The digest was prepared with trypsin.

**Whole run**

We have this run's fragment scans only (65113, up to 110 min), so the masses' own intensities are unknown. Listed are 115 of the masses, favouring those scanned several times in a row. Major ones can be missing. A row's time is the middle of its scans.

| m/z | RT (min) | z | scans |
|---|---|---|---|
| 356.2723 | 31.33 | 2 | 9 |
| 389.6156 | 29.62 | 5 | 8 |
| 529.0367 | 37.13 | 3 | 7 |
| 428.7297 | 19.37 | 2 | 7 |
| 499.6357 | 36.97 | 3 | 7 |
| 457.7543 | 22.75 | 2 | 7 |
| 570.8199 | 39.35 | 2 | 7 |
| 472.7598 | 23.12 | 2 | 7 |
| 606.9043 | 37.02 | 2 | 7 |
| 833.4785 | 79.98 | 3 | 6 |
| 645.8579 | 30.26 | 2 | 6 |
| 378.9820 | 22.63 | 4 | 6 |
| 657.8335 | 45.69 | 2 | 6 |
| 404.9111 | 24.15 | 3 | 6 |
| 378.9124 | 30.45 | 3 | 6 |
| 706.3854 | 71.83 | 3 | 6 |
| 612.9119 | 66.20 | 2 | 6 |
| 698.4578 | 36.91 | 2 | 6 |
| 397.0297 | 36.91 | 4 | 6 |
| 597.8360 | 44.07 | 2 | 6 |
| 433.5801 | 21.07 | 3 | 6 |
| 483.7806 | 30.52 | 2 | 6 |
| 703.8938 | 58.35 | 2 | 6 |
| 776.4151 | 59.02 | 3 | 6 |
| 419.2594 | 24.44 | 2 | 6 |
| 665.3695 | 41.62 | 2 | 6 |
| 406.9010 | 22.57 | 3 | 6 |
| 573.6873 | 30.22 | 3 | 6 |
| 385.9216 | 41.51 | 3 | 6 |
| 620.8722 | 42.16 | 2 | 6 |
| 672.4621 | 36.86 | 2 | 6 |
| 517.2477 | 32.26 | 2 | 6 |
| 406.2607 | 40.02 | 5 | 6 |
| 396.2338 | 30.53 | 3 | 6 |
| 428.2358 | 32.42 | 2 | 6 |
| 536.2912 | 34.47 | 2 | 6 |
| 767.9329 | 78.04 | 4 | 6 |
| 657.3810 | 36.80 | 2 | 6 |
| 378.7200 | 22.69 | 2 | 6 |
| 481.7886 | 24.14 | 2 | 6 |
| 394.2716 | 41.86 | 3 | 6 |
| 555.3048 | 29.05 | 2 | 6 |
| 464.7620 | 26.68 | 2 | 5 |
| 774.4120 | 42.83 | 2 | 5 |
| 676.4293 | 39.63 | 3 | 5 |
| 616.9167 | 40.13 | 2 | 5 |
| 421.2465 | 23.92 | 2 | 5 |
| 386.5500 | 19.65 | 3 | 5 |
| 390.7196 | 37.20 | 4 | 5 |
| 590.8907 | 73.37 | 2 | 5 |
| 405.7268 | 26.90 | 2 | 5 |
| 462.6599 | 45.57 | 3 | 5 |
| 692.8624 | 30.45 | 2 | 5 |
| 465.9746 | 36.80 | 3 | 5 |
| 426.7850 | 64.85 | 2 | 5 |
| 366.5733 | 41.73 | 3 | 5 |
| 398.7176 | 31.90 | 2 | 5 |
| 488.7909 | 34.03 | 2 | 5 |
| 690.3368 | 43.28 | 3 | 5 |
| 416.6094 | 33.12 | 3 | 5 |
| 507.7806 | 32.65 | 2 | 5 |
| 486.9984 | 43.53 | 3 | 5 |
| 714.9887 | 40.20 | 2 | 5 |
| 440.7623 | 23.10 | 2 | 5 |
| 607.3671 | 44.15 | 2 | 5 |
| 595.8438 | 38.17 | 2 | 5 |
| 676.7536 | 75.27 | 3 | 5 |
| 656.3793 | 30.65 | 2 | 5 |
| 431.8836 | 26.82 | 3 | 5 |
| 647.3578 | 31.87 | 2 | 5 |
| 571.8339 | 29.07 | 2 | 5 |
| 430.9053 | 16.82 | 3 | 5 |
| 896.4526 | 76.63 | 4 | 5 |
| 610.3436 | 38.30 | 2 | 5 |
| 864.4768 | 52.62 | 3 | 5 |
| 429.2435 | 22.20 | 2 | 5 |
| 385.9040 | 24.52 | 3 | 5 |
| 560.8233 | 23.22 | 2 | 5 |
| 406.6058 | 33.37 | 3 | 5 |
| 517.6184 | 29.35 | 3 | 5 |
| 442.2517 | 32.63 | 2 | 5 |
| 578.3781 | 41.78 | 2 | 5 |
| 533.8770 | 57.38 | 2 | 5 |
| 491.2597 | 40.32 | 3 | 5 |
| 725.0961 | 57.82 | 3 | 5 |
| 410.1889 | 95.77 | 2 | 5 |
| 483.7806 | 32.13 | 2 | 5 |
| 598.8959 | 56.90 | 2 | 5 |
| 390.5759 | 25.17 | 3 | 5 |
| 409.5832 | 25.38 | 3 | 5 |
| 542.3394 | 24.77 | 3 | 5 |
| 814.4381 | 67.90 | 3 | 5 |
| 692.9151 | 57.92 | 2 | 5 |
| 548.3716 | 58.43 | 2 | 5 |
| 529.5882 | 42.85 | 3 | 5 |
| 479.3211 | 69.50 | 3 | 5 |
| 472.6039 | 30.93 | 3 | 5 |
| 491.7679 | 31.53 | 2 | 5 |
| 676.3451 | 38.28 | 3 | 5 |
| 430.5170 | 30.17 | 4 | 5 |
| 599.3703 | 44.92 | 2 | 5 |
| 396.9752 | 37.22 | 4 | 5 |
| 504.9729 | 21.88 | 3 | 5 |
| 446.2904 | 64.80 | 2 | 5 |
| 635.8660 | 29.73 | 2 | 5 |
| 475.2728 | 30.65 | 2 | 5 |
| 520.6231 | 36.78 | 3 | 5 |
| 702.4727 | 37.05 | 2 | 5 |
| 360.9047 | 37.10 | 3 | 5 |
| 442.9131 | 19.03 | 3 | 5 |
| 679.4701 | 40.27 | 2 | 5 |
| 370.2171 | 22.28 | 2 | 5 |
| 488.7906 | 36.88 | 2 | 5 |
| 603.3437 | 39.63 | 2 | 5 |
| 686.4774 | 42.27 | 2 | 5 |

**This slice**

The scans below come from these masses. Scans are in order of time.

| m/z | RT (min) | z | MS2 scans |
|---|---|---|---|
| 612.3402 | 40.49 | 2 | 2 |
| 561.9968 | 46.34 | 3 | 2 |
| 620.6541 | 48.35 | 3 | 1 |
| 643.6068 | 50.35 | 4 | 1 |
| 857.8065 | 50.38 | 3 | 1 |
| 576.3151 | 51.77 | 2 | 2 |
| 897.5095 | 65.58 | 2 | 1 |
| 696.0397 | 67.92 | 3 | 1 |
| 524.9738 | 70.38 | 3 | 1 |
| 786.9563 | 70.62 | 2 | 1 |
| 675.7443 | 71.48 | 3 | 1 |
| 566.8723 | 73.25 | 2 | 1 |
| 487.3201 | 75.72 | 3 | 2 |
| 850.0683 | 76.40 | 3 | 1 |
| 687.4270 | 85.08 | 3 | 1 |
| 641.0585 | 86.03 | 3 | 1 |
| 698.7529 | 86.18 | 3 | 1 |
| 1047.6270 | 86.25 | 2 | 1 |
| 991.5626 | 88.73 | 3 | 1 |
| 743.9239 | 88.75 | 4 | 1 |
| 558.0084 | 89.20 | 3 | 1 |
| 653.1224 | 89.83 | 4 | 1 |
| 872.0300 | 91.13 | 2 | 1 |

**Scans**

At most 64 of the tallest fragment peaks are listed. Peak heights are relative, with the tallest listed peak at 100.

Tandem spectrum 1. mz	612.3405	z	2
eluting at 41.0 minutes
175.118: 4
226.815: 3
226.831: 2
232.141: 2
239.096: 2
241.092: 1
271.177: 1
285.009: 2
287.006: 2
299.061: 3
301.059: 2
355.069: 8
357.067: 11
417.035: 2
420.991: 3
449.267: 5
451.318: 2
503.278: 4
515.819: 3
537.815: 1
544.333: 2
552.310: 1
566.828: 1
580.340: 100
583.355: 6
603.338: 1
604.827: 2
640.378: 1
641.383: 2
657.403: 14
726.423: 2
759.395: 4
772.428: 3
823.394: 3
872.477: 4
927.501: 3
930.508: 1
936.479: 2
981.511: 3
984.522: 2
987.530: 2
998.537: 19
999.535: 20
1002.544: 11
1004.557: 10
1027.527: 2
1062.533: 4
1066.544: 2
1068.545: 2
Ion assignments:
175.118: y1
271.177: y2-NH3
503.278: b2-CH4SO
580.340: prec-CH4SO++
603.338: prec-H2O++
640.378: y6-NH3
657.403: y6
759.395: b5-CH4SO
772.428: y7
823.394: b5
872.477: b6-CH4SO
936.479: b6
Possible sequences:
#1 [+304.2071]-M[+15.9949]DQAGIIR - very likely

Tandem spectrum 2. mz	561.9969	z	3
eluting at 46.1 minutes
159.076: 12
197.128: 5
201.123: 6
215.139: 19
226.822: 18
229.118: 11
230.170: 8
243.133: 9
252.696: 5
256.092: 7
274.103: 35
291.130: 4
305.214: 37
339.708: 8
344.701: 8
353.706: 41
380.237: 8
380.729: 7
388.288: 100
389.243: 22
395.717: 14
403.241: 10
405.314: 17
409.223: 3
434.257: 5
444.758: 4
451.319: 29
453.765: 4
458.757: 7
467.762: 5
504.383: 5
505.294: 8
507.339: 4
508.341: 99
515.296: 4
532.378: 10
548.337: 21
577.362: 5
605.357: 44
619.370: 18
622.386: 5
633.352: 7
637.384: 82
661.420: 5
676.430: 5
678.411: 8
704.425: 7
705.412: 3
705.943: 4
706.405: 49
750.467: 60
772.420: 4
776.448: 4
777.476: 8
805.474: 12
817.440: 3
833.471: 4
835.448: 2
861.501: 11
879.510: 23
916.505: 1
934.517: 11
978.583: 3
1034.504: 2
Ion assignments:
159.076: b2
201.123: int(VE-CO)
215.139: int(EL-CO)
229.118: int(VE)
243.133: int(EL)
256.092: b3-H2O
274.103: b3
305.214: whole tag
344.701: b4-H2O++
353.706: b4++
403.241: b5++
451.319: y1
458.757: b6-H2O++
467.762: b6++
504.383: int(K[+304.2071]V-CO)
508.341: y2
515.296: b7-H2O++
532.378: int(K[+304.2071]V)
548.337: int(DK[+304.2071])
605.357: int(GDK[+304.2071])
619.370: y3-H2O
637.384: y3
661.420: int(K[+304.2071]VE)
678.411: a4
704.425: int(GDK[+304.2071]V)
705.943: y7++
706.405: b4
750.467: y4
776.448: int(DK[+304.2071]VE)
777.476: a5
805.474: b5
861.501: y5-H2O
879.510: y5
916.505: b6-H2O
934.517: b6
978.583: y6
Possible sequences:
#1 TGDK[+304.2071]VELEGK[+304.2071] - near certain

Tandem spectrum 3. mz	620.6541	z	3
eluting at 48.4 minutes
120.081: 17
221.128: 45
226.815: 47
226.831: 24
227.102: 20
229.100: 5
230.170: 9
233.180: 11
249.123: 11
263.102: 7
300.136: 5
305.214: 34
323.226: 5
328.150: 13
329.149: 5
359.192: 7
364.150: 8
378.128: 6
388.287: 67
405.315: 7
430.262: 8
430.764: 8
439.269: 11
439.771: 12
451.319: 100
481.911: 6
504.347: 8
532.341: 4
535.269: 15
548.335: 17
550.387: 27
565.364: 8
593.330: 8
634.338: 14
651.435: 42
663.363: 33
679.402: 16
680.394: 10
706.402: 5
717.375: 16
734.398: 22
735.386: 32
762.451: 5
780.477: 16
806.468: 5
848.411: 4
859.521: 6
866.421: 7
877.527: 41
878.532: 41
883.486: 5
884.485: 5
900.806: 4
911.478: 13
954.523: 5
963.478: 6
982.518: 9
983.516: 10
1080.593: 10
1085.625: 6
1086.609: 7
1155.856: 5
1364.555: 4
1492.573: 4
Ion assignments:
300.136: int(PMA)
305.214: whole tag
451.319: y1
535.269: b2
548.335: y2-NH3
565.364: y2
634.338: b3
679.402: y4
717.375: b4-H2O
735.386: b4
963.478: b6
Possible sequences:
#1 [+304.2071]-DDVTPMAM[+15.9949]GGNK[+304.2071] - very likely

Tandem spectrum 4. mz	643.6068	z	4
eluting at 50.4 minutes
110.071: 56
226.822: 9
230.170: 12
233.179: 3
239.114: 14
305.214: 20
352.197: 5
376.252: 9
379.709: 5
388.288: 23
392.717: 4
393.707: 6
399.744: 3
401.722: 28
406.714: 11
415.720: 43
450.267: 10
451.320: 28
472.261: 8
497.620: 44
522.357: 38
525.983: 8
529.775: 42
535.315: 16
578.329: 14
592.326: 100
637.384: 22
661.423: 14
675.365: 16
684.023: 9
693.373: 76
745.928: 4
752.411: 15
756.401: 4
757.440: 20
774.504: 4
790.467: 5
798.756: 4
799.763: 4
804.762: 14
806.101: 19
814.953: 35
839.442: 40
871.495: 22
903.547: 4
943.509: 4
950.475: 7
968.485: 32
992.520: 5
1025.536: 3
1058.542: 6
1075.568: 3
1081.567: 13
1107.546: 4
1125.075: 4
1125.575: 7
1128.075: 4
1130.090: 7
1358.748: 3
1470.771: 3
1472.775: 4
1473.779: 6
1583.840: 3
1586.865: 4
Ion assignments:
110.071: immonium H
239.114: int(TH)
305.214: whole tag
352.197: int(THL)
376.252: b1
406.714: b5-H2O++
415.720: b5++
451.320: y1
472.261: b6++
497.620: b8+++
522.357: y2
529.775: b7++
535.315: b9+++
578.329: b10+++
592.326: b3
637.384: y3
661.423: int(LDK[+304.2071])
675.365: b4-H2O
684.023: b13+++
693.373: b4
745.928: b8++
752.411: y4
757.440: y8++
774.504: int(LDK[+304.2071]I)
790.467: int(DK[+304.2071]IE)
814.953: y9++
839.442: y5
871.495: y10++
943.509: b6
950.475: y6-H2O
968.485: y6
1025.536: b13++
1058.542: b7
1081.567: y7
Possible sequences:
#1 [+304.2071]-ATDTHLDK[+304.2071]IESDDAK[+304.2071] - near certain

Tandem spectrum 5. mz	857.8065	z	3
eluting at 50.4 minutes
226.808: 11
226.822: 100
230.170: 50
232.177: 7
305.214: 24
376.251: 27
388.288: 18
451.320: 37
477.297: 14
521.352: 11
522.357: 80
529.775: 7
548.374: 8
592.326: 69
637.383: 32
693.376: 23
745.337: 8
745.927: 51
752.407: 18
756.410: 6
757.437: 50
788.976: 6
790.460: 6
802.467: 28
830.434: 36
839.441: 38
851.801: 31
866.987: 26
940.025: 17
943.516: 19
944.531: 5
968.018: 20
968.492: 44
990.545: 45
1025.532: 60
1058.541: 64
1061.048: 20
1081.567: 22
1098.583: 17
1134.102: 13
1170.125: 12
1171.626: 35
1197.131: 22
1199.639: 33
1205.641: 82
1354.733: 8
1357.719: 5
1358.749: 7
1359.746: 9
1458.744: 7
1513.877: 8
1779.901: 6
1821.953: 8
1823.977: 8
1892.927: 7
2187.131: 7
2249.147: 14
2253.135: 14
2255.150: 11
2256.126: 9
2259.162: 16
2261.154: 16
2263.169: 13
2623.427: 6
The same neutral mass as scan 4, in a different charge state and at about the same time. Recurring here: scan 4's y1, y2, y3, y4, y5, y6, y7 and y8++.
Ion assignments:
305.214: whole tag
376.251: b1
451.320: y1
477.297: b2
522.357: y2
529.775: b7++
592.326: b3
637.383: y3
693.376: b4
745.927: b8++
752.407: y4
757.437: y8++
790.460: int(DK[+304.2071]IE)
802.467: b9++
830.434: b5
839.441: y5
851.801: prec-H2O+++
866.987: b10++
940.025: y11++
943.516: b6
968.018: b12++
968.492: y6
990.545: y12++
1025.532: b13++
1058.541: b7
1061.048: b14++
1081.567: y7
1098.583: y14++
1513.877: y8
Possible sequences:
#1 [+304.2071]-ATDTHLDK[+304.2071]IESDDAK[+304.2071] - near certain

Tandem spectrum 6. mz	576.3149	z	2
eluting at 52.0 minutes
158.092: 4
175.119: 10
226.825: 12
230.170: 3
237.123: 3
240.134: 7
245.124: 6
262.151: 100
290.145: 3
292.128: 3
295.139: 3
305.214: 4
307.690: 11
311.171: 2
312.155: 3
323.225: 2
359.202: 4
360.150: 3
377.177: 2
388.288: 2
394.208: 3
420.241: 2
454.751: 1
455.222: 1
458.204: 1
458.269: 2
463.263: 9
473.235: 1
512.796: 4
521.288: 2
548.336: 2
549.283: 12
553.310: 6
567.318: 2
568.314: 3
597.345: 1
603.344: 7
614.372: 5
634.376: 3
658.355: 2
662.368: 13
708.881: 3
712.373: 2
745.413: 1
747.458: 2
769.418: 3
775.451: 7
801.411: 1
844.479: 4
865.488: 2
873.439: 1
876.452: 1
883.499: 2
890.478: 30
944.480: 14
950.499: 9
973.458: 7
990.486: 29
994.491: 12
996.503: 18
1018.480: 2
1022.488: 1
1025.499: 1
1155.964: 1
Ion assignments:
158.092: y1-NH3
175.119: y1
237.123: y4-NH3++
245.124: y2-NH3
262.151: y2
305.214: whole tag
360.150: y3-NH3
377.177: y3
420.241: b1
473.235: y4-NH3
521.288: a2
549.283: b2
603.344: y5
634.376: a3
662.368: b3
747.458: a4
775.451: b4
890.478: b5
Possible sequences:
#1 [+304.2071]-DEIIDSR - likely

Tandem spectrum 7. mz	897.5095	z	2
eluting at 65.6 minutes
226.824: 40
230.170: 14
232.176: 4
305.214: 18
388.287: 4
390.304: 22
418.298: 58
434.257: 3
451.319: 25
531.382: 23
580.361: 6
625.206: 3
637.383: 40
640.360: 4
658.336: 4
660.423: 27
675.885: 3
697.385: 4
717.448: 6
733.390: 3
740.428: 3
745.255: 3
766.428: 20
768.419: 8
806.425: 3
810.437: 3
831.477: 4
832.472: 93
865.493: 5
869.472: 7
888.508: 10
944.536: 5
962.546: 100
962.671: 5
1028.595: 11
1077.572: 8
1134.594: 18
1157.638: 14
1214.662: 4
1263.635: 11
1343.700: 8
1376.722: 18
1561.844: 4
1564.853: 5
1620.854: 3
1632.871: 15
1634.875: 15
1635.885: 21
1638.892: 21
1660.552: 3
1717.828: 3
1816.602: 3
Ion assignments:
305.214: whole tag
390.304: a1
418.298: b1
451.319: y1
531.382: b2
580.361: y2
637.383: y3
660.423: b3
717.448: b4
766.428: y4
832.472: b5
865.493: y5
888.508: prec-H2O++
944.536: y6-H2O
962.546: y6
1028.595: b7
1077.572: y7
1134.594: y8
1157.638: b8
1214.662: b9
1263.635: y9
1343.700: b10
1376.722: y10
Possible sequences:
#1 [+304.2071]-ILEGDPVEGEK[+304.2071] - near certain

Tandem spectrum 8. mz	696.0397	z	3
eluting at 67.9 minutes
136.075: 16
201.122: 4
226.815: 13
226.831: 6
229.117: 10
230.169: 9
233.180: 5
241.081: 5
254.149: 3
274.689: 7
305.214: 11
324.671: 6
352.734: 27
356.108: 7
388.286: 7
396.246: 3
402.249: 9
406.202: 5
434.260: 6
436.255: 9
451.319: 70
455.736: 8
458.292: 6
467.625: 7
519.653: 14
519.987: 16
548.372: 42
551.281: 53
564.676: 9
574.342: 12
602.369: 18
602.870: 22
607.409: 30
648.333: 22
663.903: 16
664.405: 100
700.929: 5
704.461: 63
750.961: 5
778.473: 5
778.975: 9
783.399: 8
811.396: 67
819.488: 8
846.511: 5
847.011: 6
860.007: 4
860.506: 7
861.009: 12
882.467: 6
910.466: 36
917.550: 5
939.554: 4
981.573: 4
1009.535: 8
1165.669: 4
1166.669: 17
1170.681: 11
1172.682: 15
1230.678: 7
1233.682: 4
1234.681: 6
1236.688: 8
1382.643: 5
Ion assignments:
136.075: immonium Y
201.122: int(VE-CO)
229.117: int(VE)
254.149: int(PGV)
305.214: whole tag
352.734: y4++
436.255: b1
451.319: y1
551.281: b2
607.409: y3
648.333: b3
704.461: y4
783.399: a4
811.396: b4
819.488: y5
882.467: a5
910.466: b5
1009.535: b6
1382.643: b9
Possible sequences:
#1 [+304.2071]-MDPYVVEEDPGVK[+304.2071] - near certain

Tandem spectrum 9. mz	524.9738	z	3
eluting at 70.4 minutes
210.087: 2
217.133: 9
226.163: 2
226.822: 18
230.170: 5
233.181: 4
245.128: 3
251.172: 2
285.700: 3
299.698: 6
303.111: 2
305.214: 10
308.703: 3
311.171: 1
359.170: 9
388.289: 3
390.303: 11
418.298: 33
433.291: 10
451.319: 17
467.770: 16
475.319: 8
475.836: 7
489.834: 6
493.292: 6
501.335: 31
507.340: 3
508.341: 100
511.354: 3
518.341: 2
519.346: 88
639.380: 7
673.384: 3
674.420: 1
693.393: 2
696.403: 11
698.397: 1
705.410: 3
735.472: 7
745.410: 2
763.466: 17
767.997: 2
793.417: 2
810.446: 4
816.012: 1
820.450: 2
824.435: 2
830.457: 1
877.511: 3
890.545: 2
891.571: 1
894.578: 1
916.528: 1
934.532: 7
Ion assignments:
217.133: int(PF-CO)
226.163: y1++
245.128: int(PF)
303.111: int(NGM)
305.214: whole tag
359.170: int(PFN)
390.303: a1
418.298: b1
451.319: y1
501.335: b2-H2O
508.341: y2
519.346: b2
639.380: y3
696.403: y4
735.472: a4
763.466: b4
793.417: y5-NH3
810.446: y5
877.511: b5
916.528: b6-H2O
934.532: b6
Possible sequences:
#1 [+304.2071]-ITPFNGMGK[+304.2071] - near certain

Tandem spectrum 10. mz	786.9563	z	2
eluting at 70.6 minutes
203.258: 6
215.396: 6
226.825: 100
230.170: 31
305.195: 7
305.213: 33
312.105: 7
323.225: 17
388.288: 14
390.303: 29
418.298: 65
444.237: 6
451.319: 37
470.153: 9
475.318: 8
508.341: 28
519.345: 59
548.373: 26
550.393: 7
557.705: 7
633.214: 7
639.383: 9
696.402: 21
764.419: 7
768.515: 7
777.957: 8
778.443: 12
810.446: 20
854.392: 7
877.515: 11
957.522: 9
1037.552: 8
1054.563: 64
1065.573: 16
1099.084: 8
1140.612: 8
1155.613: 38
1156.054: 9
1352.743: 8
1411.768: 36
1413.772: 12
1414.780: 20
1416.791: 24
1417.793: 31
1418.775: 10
The same neutral mass as scan 9, at another charge and at about the same time. Shared peaks include that scan's b1, b2, b5, y1, y2, y3, y4 and y5.
Ion assignments:
305.213: whole tag
390.303: a1
418.298: b1
451.319: y1
508.341: y2
519.345: b2
639.383: y3
696.402: y4
777.957: prec-H2O++
778.443: prec-NH3++
810.446: y5
877.515: b5
957.522: y6
1037.552: y7-NH3
1054.563: y7
1065.573: b7
1155.613: y8
Possible sequences:
#1 [+304.2071]-ITPFNGMGK[+304.2071] - near certain

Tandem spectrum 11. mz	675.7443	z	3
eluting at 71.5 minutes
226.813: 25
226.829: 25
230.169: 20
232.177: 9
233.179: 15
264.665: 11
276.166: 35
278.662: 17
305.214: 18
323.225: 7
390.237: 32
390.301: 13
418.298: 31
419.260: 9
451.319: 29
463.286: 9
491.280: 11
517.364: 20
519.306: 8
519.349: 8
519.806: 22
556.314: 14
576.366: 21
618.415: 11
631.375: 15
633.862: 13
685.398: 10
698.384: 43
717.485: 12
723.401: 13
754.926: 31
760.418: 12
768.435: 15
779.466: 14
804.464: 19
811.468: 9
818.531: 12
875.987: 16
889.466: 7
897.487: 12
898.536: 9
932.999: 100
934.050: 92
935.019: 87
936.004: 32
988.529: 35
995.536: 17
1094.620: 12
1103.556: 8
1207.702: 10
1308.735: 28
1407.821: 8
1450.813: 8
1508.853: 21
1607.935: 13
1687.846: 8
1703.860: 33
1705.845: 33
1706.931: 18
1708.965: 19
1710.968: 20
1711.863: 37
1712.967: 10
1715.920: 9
Ion assignments:
305.214: whole tag
390.237: y4++
390.301: a1
418.298: b1
517.364: b2
618.415: b3
717.485: b4
754.926: y11++
779.466: y4
804.464: y12++
818.531: b5
995.536: y6
1094.620: y7
1207.702: y8
1308.735: y9
1407.821: y10
1508.853: y11
1607.935: y12
Possible sequences:
#1 [+304.2071]-IVTVTLVTDK[+304.2071]GDR - near certain
Apparently also in the isolation window: [+304.2071]-ADK[+304.2071]DVEELLETR (3+), giving y2 276.166, b2 491.280, y5 631.375, y6 760.418, y7 889.466, y8 988.529, y9 1103.556

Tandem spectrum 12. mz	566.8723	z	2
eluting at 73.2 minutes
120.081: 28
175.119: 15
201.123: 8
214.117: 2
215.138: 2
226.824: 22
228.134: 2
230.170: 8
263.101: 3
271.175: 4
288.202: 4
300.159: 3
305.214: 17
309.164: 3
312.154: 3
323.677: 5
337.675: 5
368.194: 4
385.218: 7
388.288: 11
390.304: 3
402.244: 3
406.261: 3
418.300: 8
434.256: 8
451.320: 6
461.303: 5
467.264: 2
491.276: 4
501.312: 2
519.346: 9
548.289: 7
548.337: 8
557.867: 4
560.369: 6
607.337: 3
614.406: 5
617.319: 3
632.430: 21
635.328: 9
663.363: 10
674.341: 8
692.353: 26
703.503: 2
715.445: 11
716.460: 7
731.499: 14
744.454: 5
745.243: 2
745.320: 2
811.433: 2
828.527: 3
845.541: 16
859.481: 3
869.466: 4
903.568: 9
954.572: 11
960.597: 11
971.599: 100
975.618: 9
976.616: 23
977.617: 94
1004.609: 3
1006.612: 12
Ion assignments:
175.119: y1
271.175: y2-NH3
288.202: y2
305.214: whole tag
385.218: y3-NH3
390.304: a1
402.244: y3
418.300: b1
501.312: y4
519.346: b2
557.867: prec-H2O++
632.430: b3
703.503: a4
715.445: y6
731.499: b4
845.541: b5
Possible sequences:
#1 [+304.2071]-LTLVNLR - near certain

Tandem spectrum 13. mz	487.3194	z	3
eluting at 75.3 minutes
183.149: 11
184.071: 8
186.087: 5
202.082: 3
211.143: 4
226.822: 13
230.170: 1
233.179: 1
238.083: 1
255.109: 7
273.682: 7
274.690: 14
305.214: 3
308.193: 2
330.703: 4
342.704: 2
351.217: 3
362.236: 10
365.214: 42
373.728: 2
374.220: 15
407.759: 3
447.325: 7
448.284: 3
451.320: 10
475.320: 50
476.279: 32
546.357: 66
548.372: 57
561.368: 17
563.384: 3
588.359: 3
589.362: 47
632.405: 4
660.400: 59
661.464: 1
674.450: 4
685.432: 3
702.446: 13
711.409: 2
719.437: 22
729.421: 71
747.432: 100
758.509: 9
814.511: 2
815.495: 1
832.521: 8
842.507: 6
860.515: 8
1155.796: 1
Ion assignments:
274.690: y2++
305.214: whole tag
362.236: b1
448.284: a2
451.320: y1
476.279: b2
548.372: y2
561.368: a3
589.362: b3
674.450: a4
702.446: b4
758.509: y4
Possible sequences:
#1 [+304.2071]-GNLIPLPK[+304.2071] - near certain

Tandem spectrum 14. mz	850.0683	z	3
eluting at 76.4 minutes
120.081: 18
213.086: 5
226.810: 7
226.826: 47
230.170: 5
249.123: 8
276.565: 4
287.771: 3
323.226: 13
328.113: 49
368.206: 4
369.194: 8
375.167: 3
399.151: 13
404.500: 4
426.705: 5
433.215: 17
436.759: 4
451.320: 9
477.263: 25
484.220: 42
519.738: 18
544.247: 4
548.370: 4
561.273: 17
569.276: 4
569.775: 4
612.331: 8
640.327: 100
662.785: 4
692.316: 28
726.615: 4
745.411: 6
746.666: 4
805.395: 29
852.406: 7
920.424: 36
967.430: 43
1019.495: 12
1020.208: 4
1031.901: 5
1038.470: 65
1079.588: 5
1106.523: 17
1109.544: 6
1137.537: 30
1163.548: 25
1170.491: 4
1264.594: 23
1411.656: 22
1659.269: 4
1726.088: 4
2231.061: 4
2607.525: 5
Ion assignments:
120.081: immonium F
213.086: int(PD)
249.123: int(FT)
328.113: int(PDD)
399.151: int(PDDA)
433.215: y4
477.263: b2
544.247: y5-NH3
561.273: y5
612.331: a3
640.327: b3
692.316: y6
805.395: y7
852.406: b5
920.424: y8
967.430: b6
1019.495: y9
1038.470: b7
1106.523: y10
1109.544: a8
1137.537: b8
1163.548: y11
1264.594: y12
1411.656: y13
Possible sequences:
#1 [+304.2071]-GDYPDDAVFTGSVDIMQGNSR - near certain

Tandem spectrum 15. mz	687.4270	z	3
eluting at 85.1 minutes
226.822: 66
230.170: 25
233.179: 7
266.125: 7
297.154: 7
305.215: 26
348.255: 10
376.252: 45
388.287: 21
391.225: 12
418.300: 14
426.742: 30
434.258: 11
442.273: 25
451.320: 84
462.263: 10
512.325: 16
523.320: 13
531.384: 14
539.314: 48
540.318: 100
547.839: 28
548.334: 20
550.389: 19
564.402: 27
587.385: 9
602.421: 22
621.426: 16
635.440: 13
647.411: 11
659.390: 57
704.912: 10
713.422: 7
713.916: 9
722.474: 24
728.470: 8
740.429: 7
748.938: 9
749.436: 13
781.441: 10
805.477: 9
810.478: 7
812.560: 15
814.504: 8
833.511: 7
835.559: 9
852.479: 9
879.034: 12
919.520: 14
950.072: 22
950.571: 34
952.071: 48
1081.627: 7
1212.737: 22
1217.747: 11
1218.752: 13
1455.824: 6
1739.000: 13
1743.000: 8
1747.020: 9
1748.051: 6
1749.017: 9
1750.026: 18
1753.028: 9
Ion assignments:
305.215: whole tag
434.258: b1
451.320: y1
547.839: b4++
564.402: y2
635.440: y3
704.912: b7-NH3++
713.422: b7++
722.474: y4
740.429: b8-NH3++
748.938: b8++
749.436: b8++ M+1
805.477: b9++
835.559: y5
1081.627: y7
Possible sequences:
#1 [+304.2071]-ELK[+304.2071]DMLSALK[+304.2071] - very likely

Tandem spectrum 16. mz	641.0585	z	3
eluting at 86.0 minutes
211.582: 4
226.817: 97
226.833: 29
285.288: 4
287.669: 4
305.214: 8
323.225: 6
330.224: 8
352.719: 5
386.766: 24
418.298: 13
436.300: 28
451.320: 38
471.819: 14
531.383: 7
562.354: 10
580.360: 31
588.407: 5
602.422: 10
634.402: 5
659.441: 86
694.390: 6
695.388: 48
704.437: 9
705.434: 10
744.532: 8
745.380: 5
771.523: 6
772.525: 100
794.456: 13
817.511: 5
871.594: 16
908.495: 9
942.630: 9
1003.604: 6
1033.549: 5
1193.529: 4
Ion assignments:
305.214: whole tag
418.298: b1
451.320: y1
531.383: b2
562.354: y2-H2O
580.360: y2
602.422: b3
659.441: b4
695.388: y3
744.532: a5
772.525: b5
794.456: y4
871.594: b6
908.495: y5
942.630: b7
1033.549: y7-NH3
Possible sequences:
#1 [+304.2071]-ILAGLVAANVDEK[+304.2071] - near certain

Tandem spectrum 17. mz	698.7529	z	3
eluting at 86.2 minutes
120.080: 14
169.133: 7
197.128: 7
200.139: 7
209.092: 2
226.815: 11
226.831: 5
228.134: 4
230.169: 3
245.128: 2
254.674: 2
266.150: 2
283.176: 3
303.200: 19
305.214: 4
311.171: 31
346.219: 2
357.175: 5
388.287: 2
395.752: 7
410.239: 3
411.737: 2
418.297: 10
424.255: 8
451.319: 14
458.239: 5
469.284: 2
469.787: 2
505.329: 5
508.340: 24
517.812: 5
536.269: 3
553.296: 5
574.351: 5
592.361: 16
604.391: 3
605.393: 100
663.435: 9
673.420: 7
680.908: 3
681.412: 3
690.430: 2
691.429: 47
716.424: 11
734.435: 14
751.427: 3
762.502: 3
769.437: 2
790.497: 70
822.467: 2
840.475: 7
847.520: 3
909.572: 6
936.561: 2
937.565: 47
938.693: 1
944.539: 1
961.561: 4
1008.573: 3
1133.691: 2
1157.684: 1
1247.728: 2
Ion assignments:
120.080: immonium F
169.133: int(PV-CO)
197.128: int(PV)
200.139: int(NI-CO)
228.134: int(NI)
245.128: int(FP)
254.674: y2++
303.200: y3++
305.214: whole tag
311.171: int(PVN)
357.175: int(NIE)
418.297: b1
424.255: int(PVNI)
451.319: y1
458.239: int(FPVN)
505.329: b2
508.340: y2
553.296: int(PVNIE)
574.351: b3-H2O
592.361: b3
605.393: y3
663.435: a4
673.420: b4-H2O
691.429: b4
716.424: y4-H2O
734.435: y4
762.502: a5
790.497: b5
847.520: y5
909.572: a6
937.565: b6
944.539: y6-NH3
961.561: y6
1133.691: b8
1157.684: y8
1247.728: b9
Possible sequences:
#1 [+304.2071]-LSSVVFPVNIEPGK[+304.2071] - near certain

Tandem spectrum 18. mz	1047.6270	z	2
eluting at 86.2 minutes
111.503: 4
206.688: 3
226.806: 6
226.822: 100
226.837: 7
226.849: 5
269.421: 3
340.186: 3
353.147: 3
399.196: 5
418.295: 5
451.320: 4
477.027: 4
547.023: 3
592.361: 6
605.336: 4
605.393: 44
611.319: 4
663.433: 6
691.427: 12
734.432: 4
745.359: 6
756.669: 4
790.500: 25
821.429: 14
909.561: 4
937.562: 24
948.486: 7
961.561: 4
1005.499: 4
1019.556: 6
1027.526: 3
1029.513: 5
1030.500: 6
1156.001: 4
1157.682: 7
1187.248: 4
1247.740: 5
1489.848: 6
Same neutral mass as scan 17, in a different charge state and at about the same time. Recurring here: scan 17's b5, b6, b9, y1, y3, y4, y6 and y8.
Ion assignments:
340.186: int(IEP)
418.295: b1
451.320: y1
592.361: b3
605.393: y3
663.433: a4
691.427: b4
734.432: y4
790.500: b5
937.562: b6
961.561: y6
1157.682: y8
1247.740: b9
1489.848: b11
Possible sequences:
#1 [+304.2071]-LSSVVFPVNIEPGK[+304.2071] - near certain

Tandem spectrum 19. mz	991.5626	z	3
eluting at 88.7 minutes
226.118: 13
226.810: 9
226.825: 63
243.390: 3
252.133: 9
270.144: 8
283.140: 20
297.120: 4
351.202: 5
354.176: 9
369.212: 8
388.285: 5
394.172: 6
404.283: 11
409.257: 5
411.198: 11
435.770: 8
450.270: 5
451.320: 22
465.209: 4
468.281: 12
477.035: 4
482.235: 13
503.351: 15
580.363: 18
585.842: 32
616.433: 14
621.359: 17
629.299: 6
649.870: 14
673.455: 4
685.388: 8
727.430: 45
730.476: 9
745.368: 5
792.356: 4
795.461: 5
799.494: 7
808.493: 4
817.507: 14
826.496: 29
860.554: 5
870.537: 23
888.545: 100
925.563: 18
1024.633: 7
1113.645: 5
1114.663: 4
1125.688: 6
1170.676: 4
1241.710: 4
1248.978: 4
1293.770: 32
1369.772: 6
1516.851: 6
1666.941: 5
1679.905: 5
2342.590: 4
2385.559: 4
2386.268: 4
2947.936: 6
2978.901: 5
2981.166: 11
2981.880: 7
Ion assignments:
226.118: int(PQ)
252.133: int(PAT-H2O)
270.144: int(PAT)
283.140: int(PQG)
354.176: int(APQG)
369.212: int(PATV)
404.283: b1
411.198: int(PQGAG)
451.320: y1
468.281: int(PATVV)
482.235: int(PQGAGA)
503.351: b2
580.363: y2
616.433: b3
673.455: b4
727.430: y3
730.476: b5
799.494: b6-H2O
808.493: y4-H2O
817.507: b6
826.496: y4
860.554: a7
870.537: b7-H2O
888.545: b7
925.563: y5
1024.633: y6
1125.688: y7
1170.676: b10
1241.710: b11
1293.770: y9
1369.772: b13
1516.851: b14
1679.905: b15
Possible sequences:
#1 [+304.2071]-VVLGGSAPQGAGAFYPATVVVFEK[+304.2071] - near certain

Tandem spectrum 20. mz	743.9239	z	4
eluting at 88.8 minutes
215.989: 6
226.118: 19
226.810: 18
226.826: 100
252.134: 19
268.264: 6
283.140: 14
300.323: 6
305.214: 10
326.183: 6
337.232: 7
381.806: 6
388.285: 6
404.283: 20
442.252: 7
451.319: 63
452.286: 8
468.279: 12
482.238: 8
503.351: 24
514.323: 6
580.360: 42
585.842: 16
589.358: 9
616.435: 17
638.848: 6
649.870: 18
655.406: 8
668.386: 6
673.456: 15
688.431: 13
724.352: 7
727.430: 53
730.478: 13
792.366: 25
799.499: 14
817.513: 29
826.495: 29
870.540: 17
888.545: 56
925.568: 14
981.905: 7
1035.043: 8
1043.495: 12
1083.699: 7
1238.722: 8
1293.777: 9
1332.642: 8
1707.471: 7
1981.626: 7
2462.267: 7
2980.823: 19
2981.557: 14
Same neutral mass as scan 19, at another charge and at about the same time. The peaks in common include scan 19's b6, b7, y1, y2, y3, y4, y5 and y9.
Ion assignments:
226.118: int(PQ)
283.140: int(PQG)
305.214: whole tag
404.283: b1
451.319: y1
468.279: int(PATVV)
482.238: int(PQGAGA)
503.351: b2
580.360: y2
616.435: b3
673.456: b4
727.430: y3
730.478: b5
799.499: b6-H2O
817.513: b6
826.495: y4
870.540: b7-H2O
888.545: b7
925.568: y5
1293.777: y9
Possible sequences:
#1 [+304.2071]-VVLGGSAPQGAGAFYPATVVVFEK[+304.2071] - near certain

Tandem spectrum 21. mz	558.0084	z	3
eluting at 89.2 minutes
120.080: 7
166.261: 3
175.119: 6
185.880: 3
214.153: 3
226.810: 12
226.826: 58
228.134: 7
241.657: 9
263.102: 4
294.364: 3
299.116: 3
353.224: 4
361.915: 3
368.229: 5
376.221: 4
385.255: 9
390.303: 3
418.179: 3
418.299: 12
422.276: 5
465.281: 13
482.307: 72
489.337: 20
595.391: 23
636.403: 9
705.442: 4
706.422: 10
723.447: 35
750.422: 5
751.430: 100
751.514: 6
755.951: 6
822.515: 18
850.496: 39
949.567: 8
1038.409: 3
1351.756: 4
Ion assignments:
120.080: immonium F
175.119: y1
228.134: int(VQ)
241.657: y4++
263.102: int(FD)
368.229: y3-NH3
385.255: y3
390.303: a1
418.299: b1
465.281: y4-NH3
482.307: y4
489.337: b2
595.391: y5
636.403: b3
706.422: y6-NH3
723.447: y6
751.430: b4
822.515: y7
850.496: b5
949.567: b6
Possible sequences:
#1 [+304.2071]-LAFDVVQLPPLR - near certain

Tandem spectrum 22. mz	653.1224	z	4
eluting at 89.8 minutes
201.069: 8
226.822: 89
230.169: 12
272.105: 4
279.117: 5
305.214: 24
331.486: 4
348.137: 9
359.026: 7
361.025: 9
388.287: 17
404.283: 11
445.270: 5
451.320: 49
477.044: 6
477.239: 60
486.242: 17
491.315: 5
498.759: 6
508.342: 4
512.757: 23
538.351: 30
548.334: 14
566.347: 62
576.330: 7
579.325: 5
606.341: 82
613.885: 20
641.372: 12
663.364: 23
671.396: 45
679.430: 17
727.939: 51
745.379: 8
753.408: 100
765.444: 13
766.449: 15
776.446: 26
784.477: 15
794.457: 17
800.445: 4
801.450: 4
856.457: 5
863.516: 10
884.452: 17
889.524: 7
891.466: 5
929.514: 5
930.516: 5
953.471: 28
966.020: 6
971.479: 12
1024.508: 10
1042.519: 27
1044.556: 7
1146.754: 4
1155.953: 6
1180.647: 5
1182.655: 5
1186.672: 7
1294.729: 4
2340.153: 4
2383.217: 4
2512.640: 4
Ion assignments:
279.117: int(FM)
305.214: whole tag
404.283: b1
451.320: y1
491.315: b2
548.334: y2-H2O
566.347: y2
606.341: b3
613.885: y5++
663.364: int(DK[+304.2071]D)
671.396: y6++
679.430: y3
727.939: y7++
753.408: b4
776.446: y4-H2O
784.477: y8++
794.457: y4
856.457: a5
863.516: y10++
884.452: b5
953.471: b6-H2O
966.020: b12++
971.479: b6
1024.508: b7-H2O
1042.519: b7
Possible sequences:
#1 [+304.2071]-VSDFMSALLDK[+304.2071]DIDK[+304.2071] - near certain

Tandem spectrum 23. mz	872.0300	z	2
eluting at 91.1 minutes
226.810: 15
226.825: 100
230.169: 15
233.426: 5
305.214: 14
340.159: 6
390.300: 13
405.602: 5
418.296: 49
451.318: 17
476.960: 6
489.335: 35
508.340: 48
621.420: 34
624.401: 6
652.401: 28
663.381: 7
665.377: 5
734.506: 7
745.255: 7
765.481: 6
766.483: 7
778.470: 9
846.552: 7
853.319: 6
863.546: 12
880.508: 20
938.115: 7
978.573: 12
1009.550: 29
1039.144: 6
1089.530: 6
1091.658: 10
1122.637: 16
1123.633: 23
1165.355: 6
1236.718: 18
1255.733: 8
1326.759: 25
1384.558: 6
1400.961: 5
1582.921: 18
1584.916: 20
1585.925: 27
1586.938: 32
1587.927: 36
Ion assignments:
305.214: whole tag
390.300: a1
418.296: b1
451.318: y1
489.335: b2
508.340: y2
621.420: y3
624.401: a3
652.401: b3
663.381: y9++
734.506: y4
765.481: b4
863.546: y5
880.508: b5
978.573: y6
1009.550: b6
1091.658: y7
1122.637: b7
1236.718: y8-H2O
Possible sequences:
#1 [+304.2071]-LAYLDEILGK[+304.2071] - near certain

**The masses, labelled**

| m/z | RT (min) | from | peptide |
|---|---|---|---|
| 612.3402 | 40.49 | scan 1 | [+304.2071]-M[+15.9949]DQAGIIR |
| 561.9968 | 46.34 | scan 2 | TGDK[+304.2071]VELEGK[+304.2071] |
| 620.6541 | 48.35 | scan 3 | [+304.2071]-DDVTPMAM[+15.9949]GGNK[+304.2071] |
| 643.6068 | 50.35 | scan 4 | [+304.2071]-ATDTHLDK[+304.2071]IESDDAK[+304.2071] |
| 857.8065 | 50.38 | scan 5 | [+304.2071]-ATDTHLDK[+304.2071]IESDDAK[+304.2071] |
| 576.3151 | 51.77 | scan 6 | [+304.2071]-DEIIDSR (uncertain) |
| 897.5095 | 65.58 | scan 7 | [+304.2071]-ILEGDPVEGEK[+304.2071] |
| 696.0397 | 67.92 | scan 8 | [+304.2071]-MDPYVVEEDPGVK[+304.2071] |
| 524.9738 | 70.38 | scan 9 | [+304.2071]-ITPFNGMGK[+304.2071] |
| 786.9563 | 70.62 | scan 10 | [+304.2071]-ITPFNGMGK[+304.2071] |
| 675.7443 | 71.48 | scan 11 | [+304.2071]-IVTVTLVTDK[+304.2071]GDR |
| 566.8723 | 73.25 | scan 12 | [+304.2071]-LTLVNLR |
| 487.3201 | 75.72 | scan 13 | [+304.2071]-GNLIPLPK[+304.2071] |
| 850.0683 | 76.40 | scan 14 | [+304.2071]-GDYPDDAVFTGSVDIMQGNSR |
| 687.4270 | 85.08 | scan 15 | [+304.2071]-ELK[+304.2071]DMLSALK[+304.2071] |
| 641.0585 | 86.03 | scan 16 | [+304.2071]-ILAGLVAANVDEK[+304.2071] |
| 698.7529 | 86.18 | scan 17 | [+304.2071]-LSSVVFPVNIEPGK[+304.2071] |
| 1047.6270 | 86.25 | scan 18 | [+304.2071]-LSSVVFPVNIEPGK[+304.2071] |
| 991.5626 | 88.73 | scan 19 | [+304.2071]-VVLGGSAPQGAGAFYPATVVVFEK[+304.2071] |
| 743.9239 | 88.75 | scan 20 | [+304.2071]-VVLGGSAPQGAGAFYPATVVVFEK[+304.2071] |
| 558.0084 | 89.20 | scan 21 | [+304.2071]-LAFDVVQLPPLR |
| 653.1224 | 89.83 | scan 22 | [+304.2071]-VSDFMSALLDK[+304.2071]DIDK[+304.2071] |
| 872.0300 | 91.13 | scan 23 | [+304.2071]-LAYLDEILGK[+304.2071] |